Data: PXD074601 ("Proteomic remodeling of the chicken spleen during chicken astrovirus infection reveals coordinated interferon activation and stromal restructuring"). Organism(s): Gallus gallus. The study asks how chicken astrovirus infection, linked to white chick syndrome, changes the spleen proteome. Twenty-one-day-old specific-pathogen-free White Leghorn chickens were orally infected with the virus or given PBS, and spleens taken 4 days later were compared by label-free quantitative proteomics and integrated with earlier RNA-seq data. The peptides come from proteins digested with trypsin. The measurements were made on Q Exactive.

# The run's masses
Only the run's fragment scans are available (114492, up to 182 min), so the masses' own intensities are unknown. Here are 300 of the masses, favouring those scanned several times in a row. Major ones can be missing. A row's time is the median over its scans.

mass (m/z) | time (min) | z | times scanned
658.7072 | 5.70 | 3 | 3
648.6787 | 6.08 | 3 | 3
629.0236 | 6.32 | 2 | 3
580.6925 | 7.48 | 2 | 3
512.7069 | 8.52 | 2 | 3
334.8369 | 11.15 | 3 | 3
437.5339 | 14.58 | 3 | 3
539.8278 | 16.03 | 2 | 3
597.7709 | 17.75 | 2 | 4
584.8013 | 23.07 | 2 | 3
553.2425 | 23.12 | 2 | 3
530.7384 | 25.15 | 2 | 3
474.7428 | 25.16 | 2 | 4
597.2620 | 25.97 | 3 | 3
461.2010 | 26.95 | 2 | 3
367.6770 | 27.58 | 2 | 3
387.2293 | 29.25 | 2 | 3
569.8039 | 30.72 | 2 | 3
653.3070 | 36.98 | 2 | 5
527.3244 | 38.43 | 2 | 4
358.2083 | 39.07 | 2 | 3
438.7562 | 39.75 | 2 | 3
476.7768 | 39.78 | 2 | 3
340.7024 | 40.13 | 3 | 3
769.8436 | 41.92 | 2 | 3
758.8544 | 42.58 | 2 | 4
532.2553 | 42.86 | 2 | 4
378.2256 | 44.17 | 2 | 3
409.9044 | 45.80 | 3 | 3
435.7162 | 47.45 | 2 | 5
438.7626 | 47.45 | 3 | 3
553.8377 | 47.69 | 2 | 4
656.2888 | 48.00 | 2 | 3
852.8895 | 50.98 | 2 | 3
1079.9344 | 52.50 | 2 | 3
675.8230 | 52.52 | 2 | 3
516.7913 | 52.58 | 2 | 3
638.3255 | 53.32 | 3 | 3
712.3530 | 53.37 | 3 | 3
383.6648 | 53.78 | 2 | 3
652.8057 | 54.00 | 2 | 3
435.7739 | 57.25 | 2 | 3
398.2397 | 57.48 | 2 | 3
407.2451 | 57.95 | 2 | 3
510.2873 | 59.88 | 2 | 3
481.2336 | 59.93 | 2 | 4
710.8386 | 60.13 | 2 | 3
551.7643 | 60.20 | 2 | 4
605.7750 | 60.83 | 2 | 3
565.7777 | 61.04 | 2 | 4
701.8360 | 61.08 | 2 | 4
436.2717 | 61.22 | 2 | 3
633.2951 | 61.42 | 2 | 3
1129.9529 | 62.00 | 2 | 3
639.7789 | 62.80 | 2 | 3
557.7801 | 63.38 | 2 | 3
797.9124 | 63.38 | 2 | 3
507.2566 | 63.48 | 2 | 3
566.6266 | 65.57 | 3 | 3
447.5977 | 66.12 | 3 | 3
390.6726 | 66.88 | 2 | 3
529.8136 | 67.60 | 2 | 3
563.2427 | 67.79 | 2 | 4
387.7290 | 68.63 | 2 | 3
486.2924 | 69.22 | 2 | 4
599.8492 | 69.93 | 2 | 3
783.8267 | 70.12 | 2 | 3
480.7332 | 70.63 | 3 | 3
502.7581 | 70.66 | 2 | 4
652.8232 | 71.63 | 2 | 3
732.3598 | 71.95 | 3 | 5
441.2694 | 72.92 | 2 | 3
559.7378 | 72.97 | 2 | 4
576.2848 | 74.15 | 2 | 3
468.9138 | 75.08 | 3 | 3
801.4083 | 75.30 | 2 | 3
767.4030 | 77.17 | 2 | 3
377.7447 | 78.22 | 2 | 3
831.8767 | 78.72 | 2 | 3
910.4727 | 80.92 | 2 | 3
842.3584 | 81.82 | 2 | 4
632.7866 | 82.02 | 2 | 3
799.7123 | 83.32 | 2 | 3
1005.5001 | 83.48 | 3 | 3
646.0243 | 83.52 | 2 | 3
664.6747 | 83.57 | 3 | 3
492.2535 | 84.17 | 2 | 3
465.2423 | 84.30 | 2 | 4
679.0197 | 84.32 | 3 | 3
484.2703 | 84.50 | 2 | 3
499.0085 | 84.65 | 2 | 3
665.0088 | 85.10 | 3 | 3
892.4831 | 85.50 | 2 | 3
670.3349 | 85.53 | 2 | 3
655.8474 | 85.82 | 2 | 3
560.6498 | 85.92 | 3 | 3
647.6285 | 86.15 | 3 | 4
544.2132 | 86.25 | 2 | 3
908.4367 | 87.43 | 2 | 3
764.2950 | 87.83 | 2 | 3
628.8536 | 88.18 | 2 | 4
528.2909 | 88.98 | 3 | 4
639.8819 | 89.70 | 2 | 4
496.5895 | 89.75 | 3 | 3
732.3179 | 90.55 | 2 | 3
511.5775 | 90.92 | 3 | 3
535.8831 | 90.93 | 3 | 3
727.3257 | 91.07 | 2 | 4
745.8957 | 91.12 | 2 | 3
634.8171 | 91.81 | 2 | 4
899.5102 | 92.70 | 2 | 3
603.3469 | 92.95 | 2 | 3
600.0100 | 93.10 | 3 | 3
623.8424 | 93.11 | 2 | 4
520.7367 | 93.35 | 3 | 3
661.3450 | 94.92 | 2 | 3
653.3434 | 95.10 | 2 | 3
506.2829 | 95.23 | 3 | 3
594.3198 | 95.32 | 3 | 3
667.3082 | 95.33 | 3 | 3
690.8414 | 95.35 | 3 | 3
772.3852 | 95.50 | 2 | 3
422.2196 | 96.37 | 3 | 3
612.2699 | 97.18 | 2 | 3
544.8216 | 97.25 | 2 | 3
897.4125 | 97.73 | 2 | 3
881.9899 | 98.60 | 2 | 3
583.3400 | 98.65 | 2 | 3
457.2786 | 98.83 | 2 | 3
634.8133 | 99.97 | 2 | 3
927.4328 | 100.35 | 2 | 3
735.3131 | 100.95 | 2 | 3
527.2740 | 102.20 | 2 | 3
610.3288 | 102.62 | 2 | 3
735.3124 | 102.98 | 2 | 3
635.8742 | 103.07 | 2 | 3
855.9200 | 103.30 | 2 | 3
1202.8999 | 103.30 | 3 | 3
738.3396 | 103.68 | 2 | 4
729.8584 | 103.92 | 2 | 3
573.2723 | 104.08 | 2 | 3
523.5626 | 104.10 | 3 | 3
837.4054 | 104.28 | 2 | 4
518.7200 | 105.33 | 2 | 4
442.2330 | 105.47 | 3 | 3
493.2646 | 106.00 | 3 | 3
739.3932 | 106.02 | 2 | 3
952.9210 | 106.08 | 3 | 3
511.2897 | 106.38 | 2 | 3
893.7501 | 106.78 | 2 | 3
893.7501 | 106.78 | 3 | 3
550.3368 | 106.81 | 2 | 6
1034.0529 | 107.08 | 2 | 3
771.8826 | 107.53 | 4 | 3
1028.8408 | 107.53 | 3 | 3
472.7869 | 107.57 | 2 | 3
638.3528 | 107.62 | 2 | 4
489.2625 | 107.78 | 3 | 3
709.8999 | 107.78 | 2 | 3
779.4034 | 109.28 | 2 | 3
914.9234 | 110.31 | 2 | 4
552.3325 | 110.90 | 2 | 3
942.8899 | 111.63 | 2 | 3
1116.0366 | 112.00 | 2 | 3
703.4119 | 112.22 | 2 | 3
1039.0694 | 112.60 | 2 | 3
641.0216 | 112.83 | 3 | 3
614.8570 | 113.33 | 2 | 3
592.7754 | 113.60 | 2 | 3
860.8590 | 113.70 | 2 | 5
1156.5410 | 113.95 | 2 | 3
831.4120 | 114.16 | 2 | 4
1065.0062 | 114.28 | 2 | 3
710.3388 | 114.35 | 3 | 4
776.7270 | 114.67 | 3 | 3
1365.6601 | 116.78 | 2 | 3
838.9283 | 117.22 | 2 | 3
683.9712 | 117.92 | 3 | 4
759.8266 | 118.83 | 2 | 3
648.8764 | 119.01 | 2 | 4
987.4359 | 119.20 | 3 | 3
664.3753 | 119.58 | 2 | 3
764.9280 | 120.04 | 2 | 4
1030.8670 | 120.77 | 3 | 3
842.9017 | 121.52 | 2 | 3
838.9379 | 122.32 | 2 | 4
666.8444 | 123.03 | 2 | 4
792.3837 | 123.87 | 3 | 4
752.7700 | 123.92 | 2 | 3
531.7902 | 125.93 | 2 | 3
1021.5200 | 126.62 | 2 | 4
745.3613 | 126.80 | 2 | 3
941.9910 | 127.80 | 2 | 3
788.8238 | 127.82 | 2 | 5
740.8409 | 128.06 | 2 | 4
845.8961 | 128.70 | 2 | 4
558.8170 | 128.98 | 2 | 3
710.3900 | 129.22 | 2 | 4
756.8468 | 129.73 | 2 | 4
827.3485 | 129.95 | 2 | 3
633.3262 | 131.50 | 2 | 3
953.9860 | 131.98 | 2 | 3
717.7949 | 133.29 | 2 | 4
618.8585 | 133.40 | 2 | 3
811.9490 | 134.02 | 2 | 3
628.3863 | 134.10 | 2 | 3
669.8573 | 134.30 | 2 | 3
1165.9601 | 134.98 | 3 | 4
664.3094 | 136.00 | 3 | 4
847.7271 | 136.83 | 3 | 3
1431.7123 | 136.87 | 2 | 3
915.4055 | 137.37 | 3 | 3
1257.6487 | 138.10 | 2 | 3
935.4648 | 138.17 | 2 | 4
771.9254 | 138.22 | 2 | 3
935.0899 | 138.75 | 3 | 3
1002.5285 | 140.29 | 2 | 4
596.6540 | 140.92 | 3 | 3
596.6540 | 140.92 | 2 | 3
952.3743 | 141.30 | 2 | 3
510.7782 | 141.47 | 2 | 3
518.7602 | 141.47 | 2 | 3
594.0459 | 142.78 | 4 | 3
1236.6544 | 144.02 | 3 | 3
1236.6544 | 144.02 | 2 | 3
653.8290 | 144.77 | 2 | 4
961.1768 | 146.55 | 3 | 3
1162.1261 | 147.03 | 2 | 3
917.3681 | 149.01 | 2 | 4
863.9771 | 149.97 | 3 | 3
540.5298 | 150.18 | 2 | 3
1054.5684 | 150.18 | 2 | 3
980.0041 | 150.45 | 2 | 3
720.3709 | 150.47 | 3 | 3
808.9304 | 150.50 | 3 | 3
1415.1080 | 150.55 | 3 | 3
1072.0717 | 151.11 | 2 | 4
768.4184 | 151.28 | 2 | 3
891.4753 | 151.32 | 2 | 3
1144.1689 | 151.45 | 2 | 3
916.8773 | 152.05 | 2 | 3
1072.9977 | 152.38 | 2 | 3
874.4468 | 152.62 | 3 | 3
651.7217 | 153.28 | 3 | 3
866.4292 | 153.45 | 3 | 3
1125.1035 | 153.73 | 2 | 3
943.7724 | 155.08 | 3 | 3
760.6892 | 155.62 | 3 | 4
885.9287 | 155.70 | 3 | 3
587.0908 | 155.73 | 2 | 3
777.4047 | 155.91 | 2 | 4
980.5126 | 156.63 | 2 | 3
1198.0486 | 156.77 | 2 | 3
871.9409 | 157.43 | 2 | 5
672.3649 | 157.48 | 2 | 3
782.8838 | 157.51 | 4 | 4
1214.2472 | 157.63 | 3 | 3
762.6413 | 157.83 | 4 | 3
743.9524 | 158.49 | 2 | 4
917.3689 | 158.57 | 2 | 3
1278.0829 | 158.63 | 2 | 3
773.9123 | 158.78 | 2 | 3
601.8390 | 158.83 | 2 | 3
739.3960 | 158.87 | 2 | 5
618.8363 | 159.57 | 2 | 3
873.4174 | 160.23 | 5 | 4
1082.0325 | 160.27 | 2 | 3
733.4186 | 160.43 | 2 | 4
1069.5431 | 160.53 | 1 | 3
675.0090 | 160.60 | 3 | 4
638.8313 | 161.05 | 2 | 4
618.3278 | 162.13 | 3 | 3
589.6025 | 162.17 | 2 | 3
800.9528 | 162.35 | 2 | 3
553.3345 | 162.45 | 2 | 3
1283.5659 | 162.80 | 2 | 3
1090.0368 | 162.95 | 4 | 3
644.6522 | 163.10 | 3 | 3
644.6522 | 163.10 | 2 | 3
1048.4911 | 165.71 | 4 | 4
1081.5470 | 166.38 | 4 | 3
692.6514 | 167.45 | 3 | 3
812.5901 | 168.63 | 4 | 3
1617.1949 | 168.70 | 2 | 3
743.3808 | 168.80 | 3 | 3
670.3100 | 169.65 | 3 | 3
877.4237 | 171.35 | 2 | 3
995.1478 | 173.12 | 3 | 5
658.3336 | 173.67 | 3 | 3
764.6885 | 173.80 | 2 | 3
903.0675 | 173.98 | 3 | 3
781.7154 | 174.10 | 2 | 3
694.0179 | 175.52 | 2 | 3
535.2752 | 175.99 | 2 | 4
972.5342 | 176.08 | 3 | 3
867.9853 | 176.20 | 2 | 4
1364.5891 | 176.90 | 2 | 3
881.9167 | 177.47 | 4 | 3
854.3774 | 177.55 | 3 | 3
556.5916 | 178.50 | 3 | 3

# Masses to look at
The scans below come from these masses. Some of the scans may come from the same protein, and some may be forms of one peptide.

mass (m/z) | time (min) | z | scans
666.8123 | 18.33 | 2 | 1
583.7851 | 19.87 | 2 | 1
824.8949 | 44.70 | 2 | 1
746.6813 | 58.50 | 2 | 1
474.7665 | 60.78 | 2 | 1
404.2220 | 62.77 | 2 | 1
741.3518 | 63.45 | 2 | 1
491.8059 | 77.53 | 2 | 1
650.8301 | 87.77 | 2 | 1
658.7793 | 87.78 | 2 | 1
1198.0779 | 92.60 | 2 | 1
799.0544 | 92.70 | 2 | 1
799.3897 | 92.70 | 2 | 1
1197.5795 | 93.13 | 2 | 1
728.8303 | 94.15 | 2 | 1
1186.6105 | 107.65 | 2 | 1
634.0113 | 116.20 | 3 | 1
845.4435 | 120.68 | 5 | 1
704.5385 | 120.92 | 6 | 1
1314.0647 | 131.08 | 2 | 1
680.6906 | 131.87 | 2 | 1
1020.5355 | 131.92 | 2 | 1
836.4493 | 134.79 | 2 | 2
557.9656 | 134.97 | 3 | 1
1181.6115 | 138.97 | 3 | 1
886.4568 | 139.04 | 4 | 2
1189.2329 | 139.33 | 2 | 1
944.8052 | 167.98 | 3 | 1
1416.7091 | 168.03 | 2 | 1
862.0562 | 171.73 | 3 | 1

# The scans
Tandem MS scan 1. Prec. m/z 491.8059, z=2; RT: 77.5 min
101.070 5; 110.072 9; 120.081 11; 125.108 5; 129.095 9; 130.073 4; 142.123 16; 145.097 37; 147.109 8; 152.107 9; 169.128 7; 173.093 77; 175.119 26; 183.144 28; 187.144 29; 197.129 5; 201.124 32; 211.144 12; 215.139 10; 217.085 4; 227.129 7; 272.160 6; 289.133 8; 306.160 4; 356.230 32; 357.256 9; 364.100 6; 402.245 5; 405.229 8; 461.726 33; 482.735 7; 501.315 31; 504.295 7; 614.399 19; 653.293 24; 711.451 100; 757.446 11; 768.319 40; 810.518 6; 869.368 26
Suggested sequence: TAVPIVNLR
Confidence: 99%
Lower-ranked matches: none
Fragment matches: a2+ 145.097 | b2+ 173.093 | y1+ 175.119 | internal VP 197.129 | internal PI 211.144 | b3+ 272.160 | y6++ 356.230 | y3+ 402.245 | y4+ 501.315 | y5+ 614.399 | y6+ 711.451 | y7+ 810.518
Likely interfering peptide: LTDC[Methylthio]VVMR, 2+, precursor 491.73. Ions: b2+ 215.139 | y2+ 306.160 | y3+ 405.229 | y4+ 504.295 | y5+ 653.293 | y6+ 768.319 | y7+ 869.368

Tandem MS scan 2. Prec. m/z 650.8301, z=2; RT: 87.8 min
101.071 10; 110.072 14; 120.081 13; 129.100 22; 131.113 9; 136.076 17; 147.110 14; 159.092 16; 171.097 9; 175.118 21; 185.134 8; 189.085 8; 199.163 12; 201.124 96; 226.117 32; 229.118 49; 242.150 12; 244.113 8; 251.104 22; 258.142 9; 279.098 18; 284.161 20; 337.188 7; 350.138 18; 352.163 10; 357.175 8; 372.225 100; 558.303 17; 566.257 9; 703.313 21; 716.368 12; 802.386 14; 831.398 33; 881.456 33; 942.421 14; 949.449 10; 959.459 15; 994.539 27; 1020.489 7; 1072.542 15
Suggested sequence: DILQDSAWPQK
Confidence: 99%
Lower-ranked matches: none
Fragment matches: imm Q 101.071 | imm W 159.092 | a2+ 201.124 | internal PQ 226.117 | b2+ 229.118 | internal LQ 242.150 | y2-NH3+ 258.142 | internal LQD 357.175 | y3+ 372.225 | y4+ 558.303 | y6+ 716.368 | y7+ 831.398 | y8+ 959.459 | y9+ 1072.542

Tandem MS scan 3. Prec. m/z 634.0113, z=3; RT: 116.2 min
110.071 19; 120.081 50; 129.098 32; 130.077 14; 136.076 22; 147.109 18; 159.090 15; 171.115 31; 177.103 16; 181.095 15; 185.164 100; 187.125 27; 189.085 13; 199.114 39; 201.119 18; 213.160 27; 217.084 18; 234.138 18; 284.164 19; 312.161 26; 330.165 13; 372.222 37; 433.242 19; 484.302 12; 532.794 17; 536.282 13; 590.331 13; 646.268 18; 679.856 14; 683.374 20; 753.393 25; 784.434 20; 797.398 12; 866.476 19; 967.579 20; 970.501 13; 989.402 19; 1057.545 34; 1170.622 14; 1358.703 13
Suggested sequence: STAGITLPTGTAWTATPPR at M+1
Confidence: 20%
Lower-ranked matches: LTSEQLEFIHDVRRR at M+1 (5%); something else (75%)
Another sequence also explains some of the peaks.
Fragment matches, taking the likeliest candidate: imm W 159.090 | b2+ 189.085 | y10+ 1057.545 | b14+ 1358.703

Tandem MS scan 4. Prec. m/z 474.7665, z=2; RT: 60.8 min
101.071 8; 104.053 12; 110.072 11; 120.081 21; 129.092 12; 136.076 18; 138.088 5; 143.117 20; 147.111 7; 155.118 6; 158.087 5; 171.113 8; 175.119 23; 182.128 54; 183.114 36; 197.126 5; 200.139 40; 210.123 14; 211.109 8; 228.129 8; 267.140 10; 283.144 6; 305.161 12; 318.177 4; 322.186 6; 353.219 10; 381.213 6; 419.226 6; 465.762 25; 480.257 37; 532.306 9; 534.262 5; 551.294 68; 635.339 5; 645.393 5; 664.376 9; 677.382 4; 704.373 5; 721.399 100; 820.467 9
Suggested sequence: QVGLAGTFR
Confidence: 99%
Lower-ranked matches: none
Fragment matches: a1+ 101.071 | imm F 120.081 | internal GL-CO 143.117 | internal GL 171.113 | y1+ 175.119 | a2+ 200.139 | b2-H2O+ 210.123 | b2-NH3+ 211.109 | y2-NH3+ 305.161 | y2+ 322.186 | b4-NH3+ 381.213 | parent-H2O++ 465.762 | y4+ 480.257 | y5-NH3+ 534.262 | y5+ 551.294 | y6+ 664.376 | y7-NH3+ 704.373 | y7+ 721.399 | y8+ 820.467

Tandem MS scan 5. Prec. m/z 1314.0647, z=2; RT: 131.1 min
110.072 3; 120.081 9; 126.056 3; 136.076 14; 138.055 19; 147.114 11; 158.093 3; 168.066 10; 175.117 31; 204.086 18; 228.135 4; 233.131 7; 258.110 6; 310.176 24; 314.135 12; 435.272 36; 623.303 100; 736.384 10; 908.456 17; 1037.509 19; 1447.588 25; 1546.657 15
Suggested sequence: unassigned

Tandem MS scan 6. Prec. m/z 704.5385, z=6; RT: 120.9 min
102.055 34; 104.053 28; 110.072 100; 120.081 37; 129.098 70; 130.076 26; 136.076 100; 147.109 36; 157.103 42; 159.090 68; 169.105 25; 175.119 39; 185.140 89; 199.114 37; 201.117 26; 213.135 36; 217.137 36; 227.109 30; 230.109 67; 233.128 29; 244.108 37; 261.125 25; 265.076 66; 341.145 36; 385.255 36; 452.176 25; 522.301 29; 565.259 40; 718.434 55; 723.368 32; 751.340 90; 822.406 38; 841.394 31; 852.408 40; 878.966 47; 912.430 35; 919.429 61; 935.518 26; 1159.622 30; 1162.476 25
Suggested sequence: VLLEEHTLVPSSALDNEVYDKLPSIHYGGAQQPVHPLR
Confidence: 60%
Lower-ranked matches: something else (40%)
Fragment matches: imm E 102.055 | imm H 110.072 | imm Y 136.076 | y1+ 175.119 | y3+ 385.255 | y6+ 718.434 | y16++ 878.966 | b8+ 935.518 | y11+ 1159.622
Likely interfering peptide: TPPNEALEPENPAWIC[Methylthio]QR, 3+, precursor 704.33. Ions: y3+ 452.176 | y4+ 565.259 | b7+ 723.368 | y5+ 751.340 | b8+ 852.408 | y7+ 919.429

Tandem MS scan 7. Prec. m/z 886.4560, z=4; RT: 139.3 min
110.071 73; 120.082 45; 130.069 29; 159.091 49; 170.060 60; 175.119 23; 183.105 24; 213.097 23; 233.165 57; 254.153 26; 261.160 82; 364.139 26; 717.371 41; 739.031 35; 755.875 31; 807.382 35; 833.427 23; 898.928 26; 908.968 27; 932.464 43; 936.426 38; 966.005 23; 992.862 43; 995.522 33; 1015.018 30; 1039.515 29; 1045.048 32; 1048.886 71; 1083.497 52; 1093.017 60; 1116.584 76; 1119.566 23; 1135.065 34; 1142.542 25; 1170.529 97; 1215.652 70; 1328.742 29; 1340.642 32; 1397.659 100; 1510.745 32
Suggested sequence: WPDPAPVAAHVHQDFQPALHLVALNTPLSGGMR
Confidence: 90%
Lower-ranked matches: none
Fragment matches: imm H 110.071 | imm F 120.082 | imm W 159.091 | y1+ 175.119 | y7+ 717.371 | b20+++ 739.031 | b23+++ 833.427 | b16++ 898.928 | y9+ 932.464 | y28+++ 992.862 | b19++ 1039.515 | y30+++ 1048.886 | y11+ 1116.584 | y12+ 1215.652 | y13+ 1328.742

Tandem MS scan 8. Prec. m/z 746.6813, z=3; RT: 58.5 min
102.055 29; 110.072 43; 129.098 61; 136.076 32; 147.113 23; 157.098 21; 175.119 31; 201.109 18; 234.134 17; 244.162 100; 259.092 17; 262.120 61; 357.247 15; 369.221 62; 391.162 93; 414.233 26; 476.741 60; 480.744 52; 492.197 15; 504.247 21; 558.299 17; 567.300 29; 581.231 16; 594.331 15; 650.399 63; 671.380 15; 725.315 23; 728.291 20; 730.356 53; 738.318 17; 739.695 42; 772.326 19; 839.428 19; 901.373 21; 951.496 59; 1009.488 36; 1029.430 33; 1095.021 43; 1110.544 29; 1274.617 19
Suggested sequence: HTDSMSLEQVTGP[Oxidation]P[Oxidation]GPTGPP[Oxidation]GK
Confidence: 35%
Lower-ranked matches: something else (65%)
Fragment matches: imm E 102.055 | imm H 110.072 | y1+ 147.113 | y4+ 414.233 | y10++ 476.741 | b7+ 772.326 | y9+ 839.428 | b8+ 901.373 | y11+ 1009.488 | b9+ 1029.430 | y12+ 1110.544

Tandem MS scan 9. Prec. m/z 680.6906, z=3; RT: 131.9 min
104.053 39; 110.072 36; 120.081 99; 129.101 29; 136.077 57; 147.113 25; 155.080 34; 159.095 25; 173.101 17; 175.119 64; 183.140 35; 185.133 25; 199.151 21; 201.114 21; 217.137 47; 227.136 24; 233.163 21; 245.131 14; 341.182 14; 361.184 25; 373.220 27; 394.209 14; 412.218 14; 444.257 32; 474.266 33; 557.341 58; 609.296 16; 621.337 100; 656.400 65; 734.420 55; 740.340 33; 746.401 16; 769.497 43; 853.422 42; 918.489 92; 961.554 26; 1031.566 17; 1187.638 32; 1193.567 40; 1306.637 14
Suggested sequence: MLSAAHELPEGGLIFLADR
Confidence: 99%
Lower-ranked matches: none
Fragment matches: imm M 104.053 | imm H 110.072 | imm F 120.081 | y1+ 175.119 | a2+ 217.137 | b2+ 245.131 | y3+ 361.184 | y8-NH3++ 444.257 | y4+ 474.266 | y5+ 621.337 | y6+ 734.420 | b7+ 740.340 | b8+ 853.422 | y9+ 961.554 | y11+ 1187.638 | b12+ 1193.567 | b13+ 1306.637

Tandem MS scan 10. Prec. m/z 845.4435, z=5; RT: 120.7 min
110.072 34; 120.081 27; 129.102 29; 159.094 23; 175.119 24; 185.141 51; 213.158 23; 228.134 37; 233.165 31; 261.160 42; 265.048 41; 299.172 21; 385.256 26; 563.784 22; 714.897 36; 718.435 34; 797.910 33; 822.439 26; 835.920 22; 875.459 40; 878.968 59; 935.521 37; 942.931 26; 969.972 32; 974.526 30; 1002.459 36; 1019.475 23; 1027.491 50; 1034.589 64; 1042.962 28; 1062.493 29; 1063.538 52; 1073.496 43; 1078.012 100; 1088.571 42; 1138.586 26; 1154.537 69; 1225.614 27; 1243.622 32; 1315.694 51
Suggested sequence: VLLEEHTLVPSSALDNEVYDKLPSIHYGGAQQPVHPLR at M+1
Confidence: 50%
Lower-ranked matches: VLLEEHTLVPSSALDN[Deamidated]EVYDKLPSIHYGGAQQPVHPLR (10%); something else (40%)
The 1 Da shift has two readings: isotope or deamidation.
Fragment matches, taking the likeliest candidate: imm H 110.072 | y1+ 175.119 | b2+ 213.158 | y3+ 385.256 | y6+ 718.435 | b7+ 822.439 | y16++ 878.968 | b8+ 935.521 | b9+ 1034.589 | y29+++ 1063.538

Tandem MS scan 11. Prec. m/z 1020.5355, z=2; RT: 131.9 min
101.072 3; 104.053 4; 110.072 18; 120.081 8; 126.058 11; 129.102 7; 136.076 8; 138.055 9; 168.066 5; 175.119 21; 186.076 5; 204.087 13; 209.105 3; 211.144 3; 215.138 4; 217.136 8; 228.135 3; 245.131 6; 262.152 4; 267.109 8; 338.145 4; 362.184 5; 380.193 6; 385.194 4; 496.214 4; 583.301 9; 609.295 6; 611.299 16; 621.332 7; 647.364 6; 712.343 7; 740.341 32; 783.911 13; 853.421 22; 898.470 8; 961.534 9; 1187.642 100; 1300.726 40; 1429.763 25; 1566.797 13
The same neutral mass as scan 9, in a different charge state and at about the same time. Recurring here: scan 9's b2+, b7+, b8+, y1+, y5+, y9+ and y11+.
Suggested sequence: MLSAAHELPEGGLIFLADR
Confidence: 90%
Lower-ranked matches: none
Fragment matches: imm M 104.053 | imm H 110.072 | imm F 120.081 | y1+ 175.119 | internal AH 209.105 | internal LP 211.144 | a2+ 217.136 | internal GGL 228.135 | b2+ 245.131 | internal HE 267.109 | internal AHE 338.145 | internal HEL-H2O 362.184 | internal HEL 380.193 | b4-H2O+ 385.194 | a6+ 583.301 | b6+ 611.299 | y5+ 621.332 | a7+ 712.343 | b7+ 740.341 | b15++ 783.911 | b8+ 853.421 | y17++ 898.470 | y9+ 961.534 | y11+ 1187.642 | y12+ 1300.726 | y13+ 1429.763 | b15+ 1566.797

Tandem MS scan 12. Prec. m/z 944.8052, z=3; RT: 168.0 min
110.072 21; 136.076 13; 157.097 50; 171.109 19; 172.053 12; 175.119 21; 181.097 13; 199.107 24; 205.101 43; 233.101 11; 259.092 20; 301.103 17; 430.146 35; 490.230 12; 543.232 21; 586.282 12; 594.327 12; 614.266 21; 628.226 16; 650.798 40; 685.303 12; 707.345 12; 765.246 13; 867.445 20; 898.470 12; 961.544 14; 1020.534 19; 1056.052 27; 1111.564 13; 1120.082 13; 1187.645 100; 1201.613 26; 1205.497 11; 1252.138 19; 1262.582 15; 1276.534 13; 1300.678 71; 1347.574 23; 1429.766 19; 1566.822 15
Against scan 11, the neutral mass is about 792.34 Da heavier. Shared peaks include scan 11's y1+, y9+, y11+, y13+ and y17++.
Suggested sequence: TMPTYQAMLSAAHELPEGGLIFLADR
Confidence: 99%
Lower-ranked matches: none
Fragment matches: imm H 110.072 | imm Y 136.076 | y1+ 175.119 | y3++ 181.097 | internal PT 199.107 | a2+ 205.101 | internal PTYQ 490.230 | y11++ 594.327 | y24+++ 867.445 | y17++ 898.470 | y9+ 961.544 | y19++ 1020.534 | y20++ 1056.052 | y21-NH3++ 1111.564 | y21++ 1120.082 | y11+ 1187.645 | y22++ 1201.613 | y23++ 1252.138 | y24++ 1300.678 | y13+ 1429.766 | y14+ 1566.822

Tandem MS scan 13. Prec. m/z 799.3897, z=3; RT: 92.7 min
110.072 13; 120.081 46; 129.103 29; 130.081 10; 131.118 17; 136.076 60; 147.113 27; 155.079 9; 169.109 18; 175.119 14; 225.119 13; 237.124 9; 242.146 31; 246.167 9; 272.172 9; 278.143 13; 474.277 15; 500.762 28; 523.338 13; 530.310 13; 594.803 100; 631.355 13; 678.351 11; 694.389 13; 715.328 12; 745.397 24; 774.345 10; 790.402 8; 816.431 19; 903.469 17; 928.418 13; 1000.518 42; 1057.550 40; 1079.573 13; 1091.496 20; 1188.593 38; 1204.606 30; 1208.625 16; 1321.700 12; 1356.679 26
Suggested sequence: IYGPDNNPGYVFGPSANTGQVAR at M+2
Confidence: 99%
Lower-ranked matches: none
Fragment matches: imm F 120.081 | imm Y 136.076 | y1+ 175.119 | y10++ 500.762 | y5+ 530.310 | y6+ 631.355 | y7+ 745.397 | b7+ 774.345 | y8+ 816.431 | y9+ 903.469 | b9+ 928.418 | y10+ 1000.518 | y11+ 1057.550 | b10+ 1091.496 | y12+ 1204.606

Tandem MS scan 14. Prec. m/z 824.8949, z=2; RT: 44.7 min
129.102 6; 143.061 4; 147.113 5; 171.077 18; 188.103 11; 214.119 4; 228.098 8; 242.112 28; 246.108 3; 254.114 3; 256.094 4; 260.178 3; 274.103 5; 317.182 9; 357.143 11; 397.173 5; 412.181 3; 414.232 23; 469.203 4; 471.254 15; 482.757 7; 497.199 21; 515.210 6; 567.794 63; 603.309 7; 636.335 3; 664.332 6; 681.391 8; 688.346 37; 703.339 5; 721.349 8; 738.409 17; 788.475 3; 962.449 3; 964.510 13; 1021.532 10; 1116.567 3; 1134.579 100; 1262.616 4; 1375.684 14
Suggested sequence: DGTP[Oxidation]GAP[Oxidation]GPEGPLGPP[Oxidation]GK
Confidence: 75%
Lower-ranked matches: something else (25%)
Fragment matches: y1-H2O+ 129.102 | y1+ 147.113 | internal P[Oxidation]G 171.077 | internal P[Oxidation]GA 242.112 | a3+ 246.108 | b3-H2O+ 256.094 | b3+ 274.103 | y3+ 317.182 | internal P[Oxidation]GPE 397.173 | internal P[Oxidation]GAP[Oxidation]G 412.181 | y4+ 414.232 | y5+ 471.254 | y10++ 482.757 | b6-H2O+ 497.199 | b6+ 515.210 | y12++ 567.794 | y13++ 603.309 | y7+ 681.391 | y15++ 688.346 | y8+ 738.409 | y10+ 964.510 | y11+ 1021.532 | y12-H2O+ 1116.567 | y12+ 1134.579 | y15+ 1375.684

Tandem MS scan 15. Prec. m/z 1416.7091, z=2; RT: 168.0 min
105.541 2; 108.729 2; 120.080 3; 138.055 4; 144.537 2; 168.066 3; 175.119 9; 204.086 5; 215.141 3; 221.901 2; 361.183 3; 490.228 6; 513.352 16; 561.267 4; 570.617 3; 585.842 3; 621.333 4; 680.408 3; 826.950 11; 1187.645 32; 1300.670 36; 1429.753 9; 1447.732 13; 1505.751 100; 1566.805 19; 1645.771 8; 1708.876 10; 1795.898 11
The same neutral mass as scan 12, at another charge and at about the same time. Shared peaks include scan 12's y1+, y11+, y13+, y14+ and y24++.
Suggested sequence: TMPTYQAMLSAAHELPEGGLIFLADR
Confidence: 90%
Lower-ranked matches: none
Fragment matches: imm F 120.080 | y1+ 175.119 | y3+ 361.183 | internal PTYQ 490.228 | internal PTYQA 561.267 | y5+ 621.333 | y11+ 1187.645 | y24++ 1300.670 | y13+ 1429.753 | y14+ 1566.805 | b15+ 1645.771 | y16+ 1708.876 | y17+ 1795.898

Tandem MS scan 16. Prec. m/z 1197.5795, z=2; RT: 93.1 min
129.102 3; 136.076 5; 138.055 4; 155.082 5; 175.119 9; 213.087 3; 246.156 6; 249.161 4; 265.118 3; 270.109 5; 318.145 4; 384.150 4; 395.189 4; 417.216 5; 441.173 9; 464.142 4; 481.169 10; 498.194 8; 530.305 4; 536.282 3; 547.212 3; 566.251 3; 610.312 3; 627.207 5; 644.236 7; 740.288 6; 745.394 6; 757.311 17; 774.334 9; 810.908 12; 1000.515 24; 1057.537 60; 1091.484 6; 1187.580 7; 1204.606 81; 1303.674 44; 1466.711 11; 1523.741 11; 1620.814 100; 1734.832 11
Suggested sequence: IYGPDNNPGYVFGPSANTGQVAR
Confidence: 99%
Lower-ranked matches: none
Fragment matches: imm Y 136.076 | internal GP 155.082 | y1+ 175.119 | internal PD 213.087 | y2+ 246.156 | a2+ 249.161 | internal GPD 270.109 | internal YGP 318.145 | internal GPDN 384.150 | internal PGYV 417.216 | internal PDNN 441.173 | y5+ 530.305 | y7+ 745.394 | b7-NH3+ 757.311 | b7+ 774.334 | y16++ 810.908 | y10+ 1000.515 | y11+ 1057.537 | b10+ 1091.484 | y12-NH3+ 1187.580 | y12+ 1204.606 | y13+ 1303.674 | y16+ 1620.814

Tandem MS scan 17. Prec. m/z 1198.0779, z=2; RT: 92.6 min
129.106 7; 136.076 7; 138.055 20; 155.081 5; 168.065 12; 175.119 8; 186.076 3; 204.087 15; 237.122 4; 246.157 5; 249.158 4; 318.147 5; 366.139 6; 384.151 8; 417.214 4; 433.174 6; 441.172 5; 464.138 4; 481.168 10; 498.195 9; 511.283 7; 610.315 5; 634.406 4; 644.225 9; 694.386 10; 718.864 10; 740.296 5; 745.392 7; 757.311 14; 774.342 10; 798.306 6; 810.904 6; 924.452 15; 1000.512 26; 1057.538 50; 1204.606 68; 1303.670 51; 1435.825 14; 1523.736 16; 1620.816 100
Suggested sequence: IYGPDNNPGYVFGPSANTGQVAR at M+1
Confidence: 90%
Lower-ranked matches: none
Fragment matches: imm Y 136.076 | internal GP 155.081 | y1+ 175.119 | y2+ 246.157 | a2+ 249.158 | internal YGP 318.147 | internal GPDN 384.151 | internal PGYV 417.214 | internal YGPD 433.174 | internal PDNN 441.172 | y7+ 745.392 | b7-NH3+ 757.311 | b7+ 774.342 | y16++ 810.904 | y10+ 1000.512 | y11+ 1057.538 | y12+ 1204.606 | y13+ 1303.670 | y15+ 1523.736 | y16+ 1620.816

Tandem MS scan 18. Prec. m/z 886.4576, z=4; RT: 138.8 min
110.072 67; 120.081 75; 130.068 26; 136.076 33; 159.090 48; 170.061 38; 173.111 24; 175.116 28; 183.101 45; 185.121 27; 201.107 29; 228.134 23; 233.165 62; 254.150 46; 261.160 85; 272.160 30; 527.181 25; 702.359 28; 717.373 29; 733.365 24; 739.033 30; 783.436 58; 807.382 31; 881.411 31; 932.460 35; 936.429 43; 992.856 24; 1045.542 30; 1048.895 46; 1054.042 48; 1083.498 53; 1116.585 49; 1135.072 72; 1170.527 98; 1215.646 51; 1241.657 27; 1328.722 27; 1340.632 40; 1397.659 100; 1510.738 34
Same precursor as scan 7. Shared peaks include scan 7's y1+, y7+, y9+, y11+, y12+, y13+, y28+++ and y30+++.
Suggested sequence: WPDPAPVAAHVHQDFQPALHLVALNTPLSGGMR
Confidence: 90%
Lower-ranked matches: none
Fragment matches: imm H 110.072 | imm F 120.081 | imm W 159.090 | y1+ 175.116 | y7+ 717.373 | b20+++ 739.033 | y9+ 932.460 | y28+++ 992.856 | y10+ 1045.542 | y30+++ 1048.895 | y11+ 1116.585 | y12+ 1215.646 | y13+ 1328.722
Likely interfering peptide: LFIGGLSFETTDDSLR, 2+, precursor 885.95. Ions: b2+ 261.160 | y7+ 807.382 | y8+ 936.429 | y9+ 1083.498 | y10+ 1170.527 | y12+ 1340.632 | y13+ 1397.659 | y14+ 1510.738

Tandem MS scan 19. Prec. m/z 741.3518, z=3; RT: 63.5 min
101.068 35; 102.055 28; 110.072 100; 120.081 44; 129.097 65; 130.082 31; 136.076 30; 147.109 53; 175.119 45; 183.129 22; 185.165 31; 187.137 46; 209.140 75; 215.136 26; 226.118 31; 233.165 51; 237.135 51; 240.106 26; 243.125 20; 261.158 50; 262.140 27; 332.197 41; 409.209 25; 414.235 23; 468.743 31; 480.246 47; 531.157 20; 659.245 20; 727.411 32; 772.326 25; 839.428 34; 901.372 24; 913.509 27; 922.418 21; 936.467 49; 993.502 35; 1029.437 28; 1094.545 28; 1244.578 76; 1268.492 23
Suggested sequence: HTDSMSLEQVTGPP[Oxidation]GPTGPP[Oxidation]GK
Confidence: 35%
Lower-ranked matches: something else (65%)
Fragment matches: imm E 102.055 | imm H 110.072 | y4+ 414.235 | y10++ 468.743 | b6+ 659.245 | b7+ 772.326 | y9+ 839.428 | b8+ 901.372 | y10+ 936.467 | y11+ 993.502 | b9+ 1029.437 | y12+ 1094.545

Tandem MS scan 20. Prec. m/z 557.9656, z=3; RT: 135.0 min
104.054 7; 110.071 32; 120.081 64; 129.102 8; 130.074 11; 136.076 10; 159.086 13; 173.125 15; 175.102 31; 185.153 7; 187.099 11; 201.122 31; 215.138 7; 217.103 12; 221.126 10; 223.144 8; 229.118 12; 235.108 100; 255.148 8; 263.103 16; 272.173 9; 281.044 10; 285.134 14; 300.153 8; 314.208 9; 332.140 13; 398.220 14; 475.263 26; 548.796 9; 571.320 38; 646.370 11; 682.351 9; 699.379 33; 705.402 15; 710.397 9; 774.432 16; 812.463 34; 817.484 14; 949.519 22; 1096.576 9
Suggested sequence: DFSLLFHIQPTTPR
Confidence: 99%
Lower-ranked matches: none
Fragment matches: imm H 110.071 | imm F 120.081 | internal SL 201.122 | a2+ 235.108 | y2-NH3+ 255.148 | b2+ 263.103 | y2+ 272.173 | internal FH 285.134 | internal PTT 300.153 | internal SLL 314.208 | y7-NH3++ 398.220 | y8++ 475.263 | y9++ 548.796 | y5+ 571.320 | y6-NH3+ 682.351 | y6+ 699.379 | y12++ 705.402 | y7+ 812.463 | y8+ 949.519 | y9+ 1096.576

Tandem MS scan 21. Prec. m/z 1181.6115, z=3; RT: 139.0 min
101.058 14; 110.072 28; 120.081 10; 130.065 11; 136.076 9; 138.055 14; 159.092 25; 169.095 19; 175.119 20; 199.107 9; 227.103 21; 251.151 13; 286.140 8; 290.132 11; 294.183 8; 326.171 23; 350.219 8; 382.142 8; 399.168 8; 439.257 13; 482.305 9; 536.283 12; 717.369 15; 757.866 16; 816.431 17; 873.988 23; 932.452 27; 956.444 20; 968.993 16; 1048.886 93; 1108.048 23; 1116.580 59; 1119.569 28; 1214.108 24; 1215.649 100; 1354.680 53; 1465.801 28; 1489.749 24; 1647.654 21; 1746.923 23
Same neutral mass as scan 18, in a different charge state and at about the same time. Shared peaks include that scan's y1+, y7+, y9+, y11+, y12+ and y30+++.
Suggested sequence: WPDPAPVAAHVHQDFQPALHLVALNTPLSGGMR
Confidence: 90%
Lower-ranked matches: none
Fragment matches: imm H 110.072 | imm F 120.081 | imm W 159.092 | internal PA 169.095 | y1+ 175.119 | internal TP 199.107 | internal LH 251.151 | internal HLV 350.219 | b3+ 399.168 | y7+ 717.369 | y17++ 873.988 | y9+ 932.452 | y30+++ 1048.886 | b20++ 1108.048 | y11+ 1116.580 | b22++ 1214.108 | y12+ 1215.649 | b25-NH3++ 1354.680 | y14+ 1465.801

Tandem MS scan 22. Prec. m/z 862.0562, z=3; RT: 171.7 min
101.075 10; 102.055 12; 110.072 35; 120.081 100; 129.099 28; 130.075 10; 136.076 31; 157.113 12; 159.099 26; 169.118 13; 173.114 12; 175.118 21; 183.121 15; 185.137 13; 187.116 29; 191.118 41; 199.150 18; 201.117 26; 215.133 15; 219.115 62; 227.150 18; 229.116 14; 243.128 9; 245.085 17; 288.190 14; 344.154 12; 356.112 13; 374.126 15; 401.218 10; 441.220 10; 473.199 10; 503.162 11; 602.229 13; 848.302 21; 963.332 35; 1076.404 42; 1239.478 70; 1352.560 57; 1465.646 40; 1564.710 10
Suggested sequence: FAISVEEDEVILYLDC[Methylthio]EEHER
Confidence: 99%
Lower-ranked matches: none
Fragment matches: imm E 102.055 | imm H 110.072 | imm F 120.081 | imm Y 136.076 | y1+ 175.118 | a2+ 191.118 | b2+ 219.115 | internal VE 229.116 | b4-H2O+ 401.218 | y3+ 441.220 | internal EEDE 503.162 | y6+ 848.302 | y7+ 963.332 | y8+ 1076.404 | y9+ 1239.478 | y10+ 1352.560 | y11+ 1465.646 | y12+ 1564.710

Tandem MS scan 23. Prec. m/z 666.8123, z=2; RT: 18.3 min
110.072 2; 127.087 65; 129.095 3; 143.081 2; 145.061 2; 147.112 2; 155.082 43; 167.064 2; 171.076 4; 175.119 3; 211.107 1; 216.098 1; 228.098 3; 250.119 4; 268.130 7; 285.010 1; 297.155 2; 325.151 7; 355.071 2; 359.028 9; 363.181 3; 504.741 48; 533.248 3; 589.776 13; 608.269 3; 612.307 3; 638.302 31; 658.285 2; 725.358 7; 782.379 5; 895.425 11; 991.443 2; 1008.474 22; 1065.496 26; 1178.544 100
Suggested sequence: GPP[Oxidation]GP[Oxidation]P[Oxidation]GP[Oxidation]P[Oxidation]GPP[Oxidation]GR
Confidence: 65%
Lower-ranked matches: something else (35%)
Fragment matches: a2+ 127.087 | internal P[Oxidation]G-CO 143.081 | b2+ 155.082 | internal P[Oxidation]G 171.076 | y1+ 175.119 | internal PP[Oxidation] 211.107 | b3-H2O+ 250.119 | b3+ 268.130 | a4+ 297.155 | b4+ 325.151 | y7++ 363.181 | y10++ 504.741 | y11++ 533.248 | y12++ 589.776 | b7+ 608.269 | y6+ 612.307 | y13++ 638.302 | y7+ 725.358 | y8+ 782.379 | y9+ 895.425 | y10-NH3+ 991.443 | y10+ 1008.474 | y11+ 1065.496 | y12+ 1178.544

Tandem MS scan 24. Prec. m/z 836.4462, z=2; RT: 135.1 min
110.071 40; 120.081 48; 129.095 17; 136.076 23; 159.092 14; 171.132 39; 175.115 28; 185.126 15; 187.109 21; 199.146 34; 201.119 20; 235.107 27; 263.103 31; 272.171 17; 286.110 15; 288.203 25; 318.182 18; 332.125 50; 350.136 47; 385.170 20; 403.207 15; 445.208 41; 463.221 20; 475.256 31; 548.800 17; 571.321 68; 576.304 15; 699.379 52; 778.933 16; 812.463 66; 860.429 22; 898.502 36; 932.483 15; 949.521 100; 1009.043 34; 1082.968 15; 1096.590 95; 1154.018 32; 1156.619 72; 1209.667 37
Same neutral mass as scan 20, at another charge and at about the same time. The peaks in common include scan 20's b2+, y2+, y5+, y6+, y7+, y8+, y9+ and y9++.
Suggested sequence: DFSLLFHIQPTTPR
Confidence: 99%
Lower-ranked matches: none
Fragment matches: imm H 110.071 | imm F 120.081 | a2+ 235.107 | b2+ 263.103 | y2+ 272.171 | b3-H2O+ 332.125 | b3+ 350.136 | b4-H2O+ 445.208 | b4+ 463.221 | y9++ 548.800 | y5+ 571.321 | b5+ 576.304 | y6+ 699.379 | y13++ 778.933 | y7+ 812.463 | b7+ 860.429 | y8+ 949.521 | y9+ 1096.590 | y10+ 1209.667

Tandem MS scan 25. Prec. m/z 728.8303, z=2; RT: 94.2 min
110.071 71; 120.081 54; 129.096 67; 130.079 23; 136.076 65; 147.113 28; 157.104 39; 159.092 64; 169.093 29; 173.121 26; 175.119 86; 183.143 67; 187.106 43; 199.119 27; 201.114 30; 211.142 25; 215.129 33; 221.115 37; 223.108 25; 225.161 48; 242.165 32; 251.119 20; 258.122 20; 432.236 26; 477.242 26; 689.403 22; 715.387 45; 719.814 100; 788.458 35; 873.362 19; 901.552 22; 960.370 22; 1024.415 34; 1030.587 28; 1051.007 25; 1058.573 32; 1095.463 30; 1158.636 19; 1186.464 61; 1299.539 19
Suggested sequence: RLPESYC[Methylthio]EAWR at M+1
Confidence: 99%
Lower-ranked matches: none
Fragment matches: imm Y 136.076 | imm W 159.092 | y1+ 175.119 | y3+ 432.236 | parent-NH3++ 719.814 | y7+ 960.370 | b8+ 1024.415 | b9+ 1095.463 | y9+ 1186.464 | y10+ 1299.539

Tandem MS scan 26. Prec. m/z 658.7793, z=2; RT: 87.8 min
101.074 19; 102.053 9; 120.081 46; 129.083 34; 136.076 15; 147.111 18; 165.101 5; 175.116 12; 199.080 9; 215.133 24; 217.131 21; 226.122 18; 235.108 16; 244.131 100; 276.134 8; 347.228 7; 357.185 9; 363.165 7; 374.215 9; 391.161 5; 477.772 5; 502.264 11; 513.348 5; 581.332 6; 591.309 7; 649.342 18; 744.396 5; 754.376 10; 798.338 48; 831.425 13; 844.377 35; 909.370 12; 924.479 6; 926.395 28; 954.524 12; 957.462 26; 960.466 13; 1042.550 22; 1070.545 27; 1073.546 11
Suggested sequence: GADFQC[Methylthio]FQQAR
Confidence: 99%
Lower-ranked matches: none
Fragment matches: imm F 120.081 | y3-NH3+ 357.185 | a4+ 363.165 | y3+ 374.215 | b4+ 391.161 | y5+ 649.342 | y6+ 798.338 | y7-NH3+ 909.370 | y7+ 926.395

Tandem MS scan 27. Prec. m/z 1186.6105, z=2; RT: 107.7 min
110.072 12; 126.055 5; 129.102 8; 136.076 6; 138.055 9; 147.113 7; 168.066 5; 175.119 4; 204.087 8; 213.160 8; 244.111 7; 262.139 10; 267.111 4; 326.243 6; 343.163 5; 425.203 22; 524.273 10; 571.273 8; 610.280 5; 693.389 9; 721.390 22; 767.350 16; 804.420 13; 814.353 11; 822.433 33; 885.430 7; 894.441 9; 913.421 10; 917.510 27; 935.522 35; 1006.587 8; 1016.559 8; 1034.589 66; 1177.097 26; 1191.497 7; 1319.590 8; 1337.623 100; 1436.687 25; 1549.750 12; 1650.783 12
Suggested sequence: VLLEEHTLVPSSALDNEVYDK at M+1
Confidence: 99%
Lower-ranked matches: none
Fragment matches: imm H 110.072 | y1-H2O+ 129.102 | imm Y 136.076 | y1+ 147.113 | b2+ 213.160 | y2+ 262.139 | internal EH 267.111 | b3+ 326.243 | internal LDN 343.163 | y3+ 425.203 | y4+ 524.273 | internal PSSALD 571.273 | a6+ 693.389 | b6+ 721.390 | y6+ 767.350 | b7-H2O+ 804.420 | b7+ 822.433 | y16-H2O++ 885.430 | y16++ 894.441 | b8-H2O+ 917.510 | b8+ 935.522 | a9+ 1006.587 | b9+ 1034.589 | parent-H2O++ 1177.097 | y12+ 1337.623 | y13+ 1436.687

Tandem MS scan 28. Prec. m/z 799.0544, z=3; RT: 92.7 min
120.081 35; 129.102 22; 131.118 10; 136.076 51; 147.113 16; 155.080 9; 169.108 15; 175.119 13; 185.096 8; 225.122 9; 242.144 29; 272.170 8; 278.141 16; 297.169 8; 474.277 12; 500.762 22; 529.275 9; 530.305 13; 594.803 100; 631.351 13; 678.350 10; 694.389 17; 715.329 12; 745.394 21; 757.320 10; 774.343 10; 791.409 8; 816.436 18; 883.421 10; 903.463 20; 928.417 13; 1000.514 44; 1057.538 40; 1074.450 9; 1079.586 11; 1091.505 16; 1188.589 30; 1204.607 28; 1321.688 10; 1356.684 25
Suggested sequence: IYGPDNNPGYVFGPSANTGQVAR at M+1
Confidence: 99%
Lower-ranked matches: none
Fragment matches: imm F 120.081 | imm Y 136.076 | internal GP 155.080 | y1+ 175.119 | y10++ 500.762 | y11++ 529.275 | y5+ 530.305 | y6+ 631.351 | y7+ 745.394 | b7-NH3+ 757.320 | b7+ 774.343 | y8+ 816.436 | y9+ 903.463 | b9+ 928.417 | y10+ 1000.514 | y11+ 1057.538 | b10-NH3+ 1074.450 | y12+ 1204.607

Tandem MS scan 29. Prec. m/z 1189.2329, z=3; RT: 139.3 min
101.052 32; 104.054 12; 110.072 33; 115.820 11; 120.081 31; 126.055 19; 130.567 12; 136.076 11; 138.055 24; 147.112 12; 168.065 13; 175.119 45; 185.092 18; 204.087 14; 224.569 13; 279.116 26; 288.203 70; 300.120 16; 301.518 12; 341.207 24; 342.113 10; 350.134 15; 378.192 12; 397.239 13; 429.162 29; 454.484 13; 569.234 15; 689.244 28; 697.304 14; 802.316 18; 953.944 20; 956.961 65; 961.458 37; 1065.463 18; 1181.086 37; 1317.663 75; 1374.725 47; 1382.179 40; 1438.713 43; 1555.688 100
Suggested sequence: SPDEMELEEGSGLFVAQAGGADPDKYQGVIADLR at M+1
Confidence: 90%
Lower-ranked matches: none
Fragment matches: imm M 104.054 | imm F 120.081 | imm Y 136.076 | y1+ 175.119 | b2+ 185.092 | y2+ 288.203 | b3+ 300.120 | b4+ 429.162 | b6+ 689.244 | y26++ 1317.663 | y12+ 1374.725 | y27++ 1382.179 | y28++ 1438.713

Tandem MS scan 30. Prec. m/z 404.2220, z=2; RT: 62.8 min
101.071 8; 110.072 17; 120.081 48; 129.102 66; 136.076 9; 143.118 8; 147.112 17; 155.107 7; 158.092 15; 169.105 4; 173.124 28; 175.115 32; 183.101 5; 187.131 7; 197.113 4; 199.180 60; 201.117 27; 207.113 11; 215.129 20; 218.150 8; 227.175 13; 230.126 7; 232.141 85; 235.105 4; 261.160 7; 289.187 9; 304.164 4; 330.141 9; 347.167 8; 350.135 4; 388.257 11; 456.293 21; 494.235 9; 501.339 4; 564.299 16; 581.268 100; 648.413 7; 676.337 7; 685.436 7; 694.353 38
Suggested sequence: ILSFDGR
Confidence: 99%
Lower-ranked matches: none
Fragment matches: imm F 120.081 | y1-NH3+ 158.092 | a2+ 199.180 | internal SF-CO 207.113 | b2+ 227.175 | y2+ 232.141 | internal SF 235.105 | y3-NH3+ 330.141 | y3+ 347.167 | internal SFD 350.135 | y4+ 494.235 | y5+ 581.268 | y6-H2O+ 676.337 | y6+ 694.353

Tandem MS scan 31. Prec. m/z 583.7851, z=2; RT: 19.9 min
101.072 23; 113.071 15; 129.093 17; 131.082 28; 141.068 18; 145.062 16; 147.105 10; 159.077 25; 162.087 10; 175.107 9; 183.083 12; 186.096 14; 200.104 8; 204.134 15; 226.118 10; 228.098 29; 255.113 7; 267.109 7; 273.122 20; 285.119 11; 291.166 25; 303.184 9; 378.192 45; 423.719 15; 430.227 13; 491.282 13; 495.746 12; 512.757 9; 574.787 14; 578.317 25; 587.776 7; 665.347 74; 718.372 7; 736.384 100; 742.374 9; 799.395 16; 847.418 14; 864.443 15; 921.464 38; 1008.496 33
Suggested sequence: GTSGQASSLSSGK
Confidence: 99%
Lower-ranked matches: none
Fragment matches: imm Q 101.072 | a2+ 131.082 | b2-H2O+ 141.068 | internal SG 145.062 | b2+ 159.077 | internal QA 200.104 | y2+ 204.134 | b3-H2O+ 228.098 | internal SGQ 273.122 | b4-H2O+ 285.119 | y3+ 291.166 | y9-H2O++ 423.719 | y5+ 491.282 | y11-H2O++ 495.746 | parent-H2O++ 574.787 | y6+ 578.317 | y7+ 665.347 | y8-H2O+ 718.372 | y8+ 736.384 | y9-NH3+ 847.418 | y9+ 864.443 | y10+ 921.464 | y11+ 1008.496

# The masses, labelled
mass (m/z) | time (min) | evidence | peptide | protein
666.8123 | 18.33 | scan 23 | GPP[Oxidation]GP[Oxidation]P[Oxidation]GP[Oxidation]P[Oxidation]GPP[Oxidation]GR (uncertain) | COL18A1, if the peptide is right
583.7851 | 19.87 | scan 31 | GTSGQASSLSSGK | COL18A1
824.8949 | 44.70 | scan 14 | DGTP[Oxidation]GAP[Oxidation]GPEGPLGPP[Oxidation]GK (uncertain) | COL18A1, if the peptide is right
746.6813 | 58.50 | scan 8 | HTDSMSLEQVTGP[Oxidation]P[Oxidation]GPTGPP[Oxidation]GK (only a guess) | COL18A1, if the peptide is right
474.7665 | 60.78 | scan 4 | QVGLAGTFR | COL18A1
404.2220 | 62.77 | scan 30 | ILSFDGR | COL18A1
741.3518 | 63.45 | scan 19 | HTDSMSLEQVTGPP[Oxidation]GPTGPP[Oxidation]GK (only a guess) | COL18A1, if the peptide is right
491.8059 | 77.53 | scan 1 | TAVPIVNLR | COL18A1
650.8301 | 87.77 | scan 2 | DILQDSAWPQK | COL18A1
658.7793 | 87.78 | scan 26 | GADFQC[Methylthio]FQQAR | COL18A1
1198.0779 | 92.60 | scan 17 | IYGPDNNPGYVFGPSANTGQVAR at M+1 | COL18A1
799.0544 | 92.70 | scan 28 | IYGPDNNPGYVFGPSANTGQVAR at M+1 | COL18A1
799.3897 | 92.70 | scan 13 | IYGPDNNPGYVFGPSANTGQVAR at M+2 | COL18A1
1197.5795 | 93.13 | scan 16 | IYGPDNNPGYVFGPSANTGQVAR | COL18A1
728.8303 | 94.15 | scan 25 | RLPESYC[Methylthio]EAWR at M+1 | COL18A1
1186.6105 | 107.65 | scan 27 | VLLEEHTLVPSSALDNEVYDK at M+1 | COL18A1
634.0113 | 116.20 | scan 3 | STAGITLPTGTAWTATPPR at M+1 (only a guess) | COL18A1, if the peptide is right
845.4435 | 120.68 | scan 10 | VLLEEHTLVPSSALDNEVYDKLPSIHYGGAQQPVHPLR at M+1 (only a guess) | COL18A1, if the peptide is right
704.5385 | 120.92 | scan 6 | VLLEEHTLVPSSALDNEVYDKLPSIHYGGAQQPVHPLR (uncertain) | COL18A1, if the peptide is right
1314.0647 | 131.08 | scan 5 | unlabelled | -
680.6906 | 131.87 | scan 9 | MLSAAHELPEGGLIFLADR | COL18A1
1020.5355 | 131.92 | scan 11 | MLSAAHELPEGGLIFLADR | COL18A1
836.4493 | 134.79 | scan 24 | DFSLLFHIQPTTPR | COL18A1
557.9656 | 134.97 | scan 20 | DFSLLFHIQPTTPR | COL18A1
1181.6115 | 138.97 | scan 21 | WPDPAPVAAHVHQDFQPALHLVALNTPLSGGMR | COL18A1
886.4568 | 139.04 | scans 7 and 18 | WPDPAPVAAHVHQDFQPALHLVALNTPLSGGMR | COL18A1
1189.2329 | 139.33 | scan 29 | SPDEMELEEGSGLFVAQAGGADPDKYQGVIADLR at M+1 | COL18A1
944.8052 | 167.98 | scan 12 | TMPTYQAMLSAAHELPEGGLIFLADR | COL18A1
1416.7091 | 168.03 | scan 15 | TMPTYQAMLSAAHELPEGGLIFLADR | COL18A1
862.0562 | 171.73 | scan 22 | FAISVEEDEVILYLDC[Methylthio]EEHER | COL18A1

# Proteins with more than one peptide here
- Scans 1, 2, 4, 7, 9, 11, 12, 13, 15, 16, 17, 18, 20, 21, 22, 24, 25, 26, 27, 28, 29, 30 and 31: 15 peptides of Collagen alpha-1(XVIII) chain (COL18A1, A0A8V0YMR4). These scans cover residues 461-483, 493-506, 567-587, 593-626, 1442-1467, 1481-1501, 1561-1593, 1597-1616, 1636-1644, 1669-1686, 1698-1708 and 1713-1725 of its 1753 residues. Scans 3, 6, 8, 10, 14, 19 and 23 may belong here too.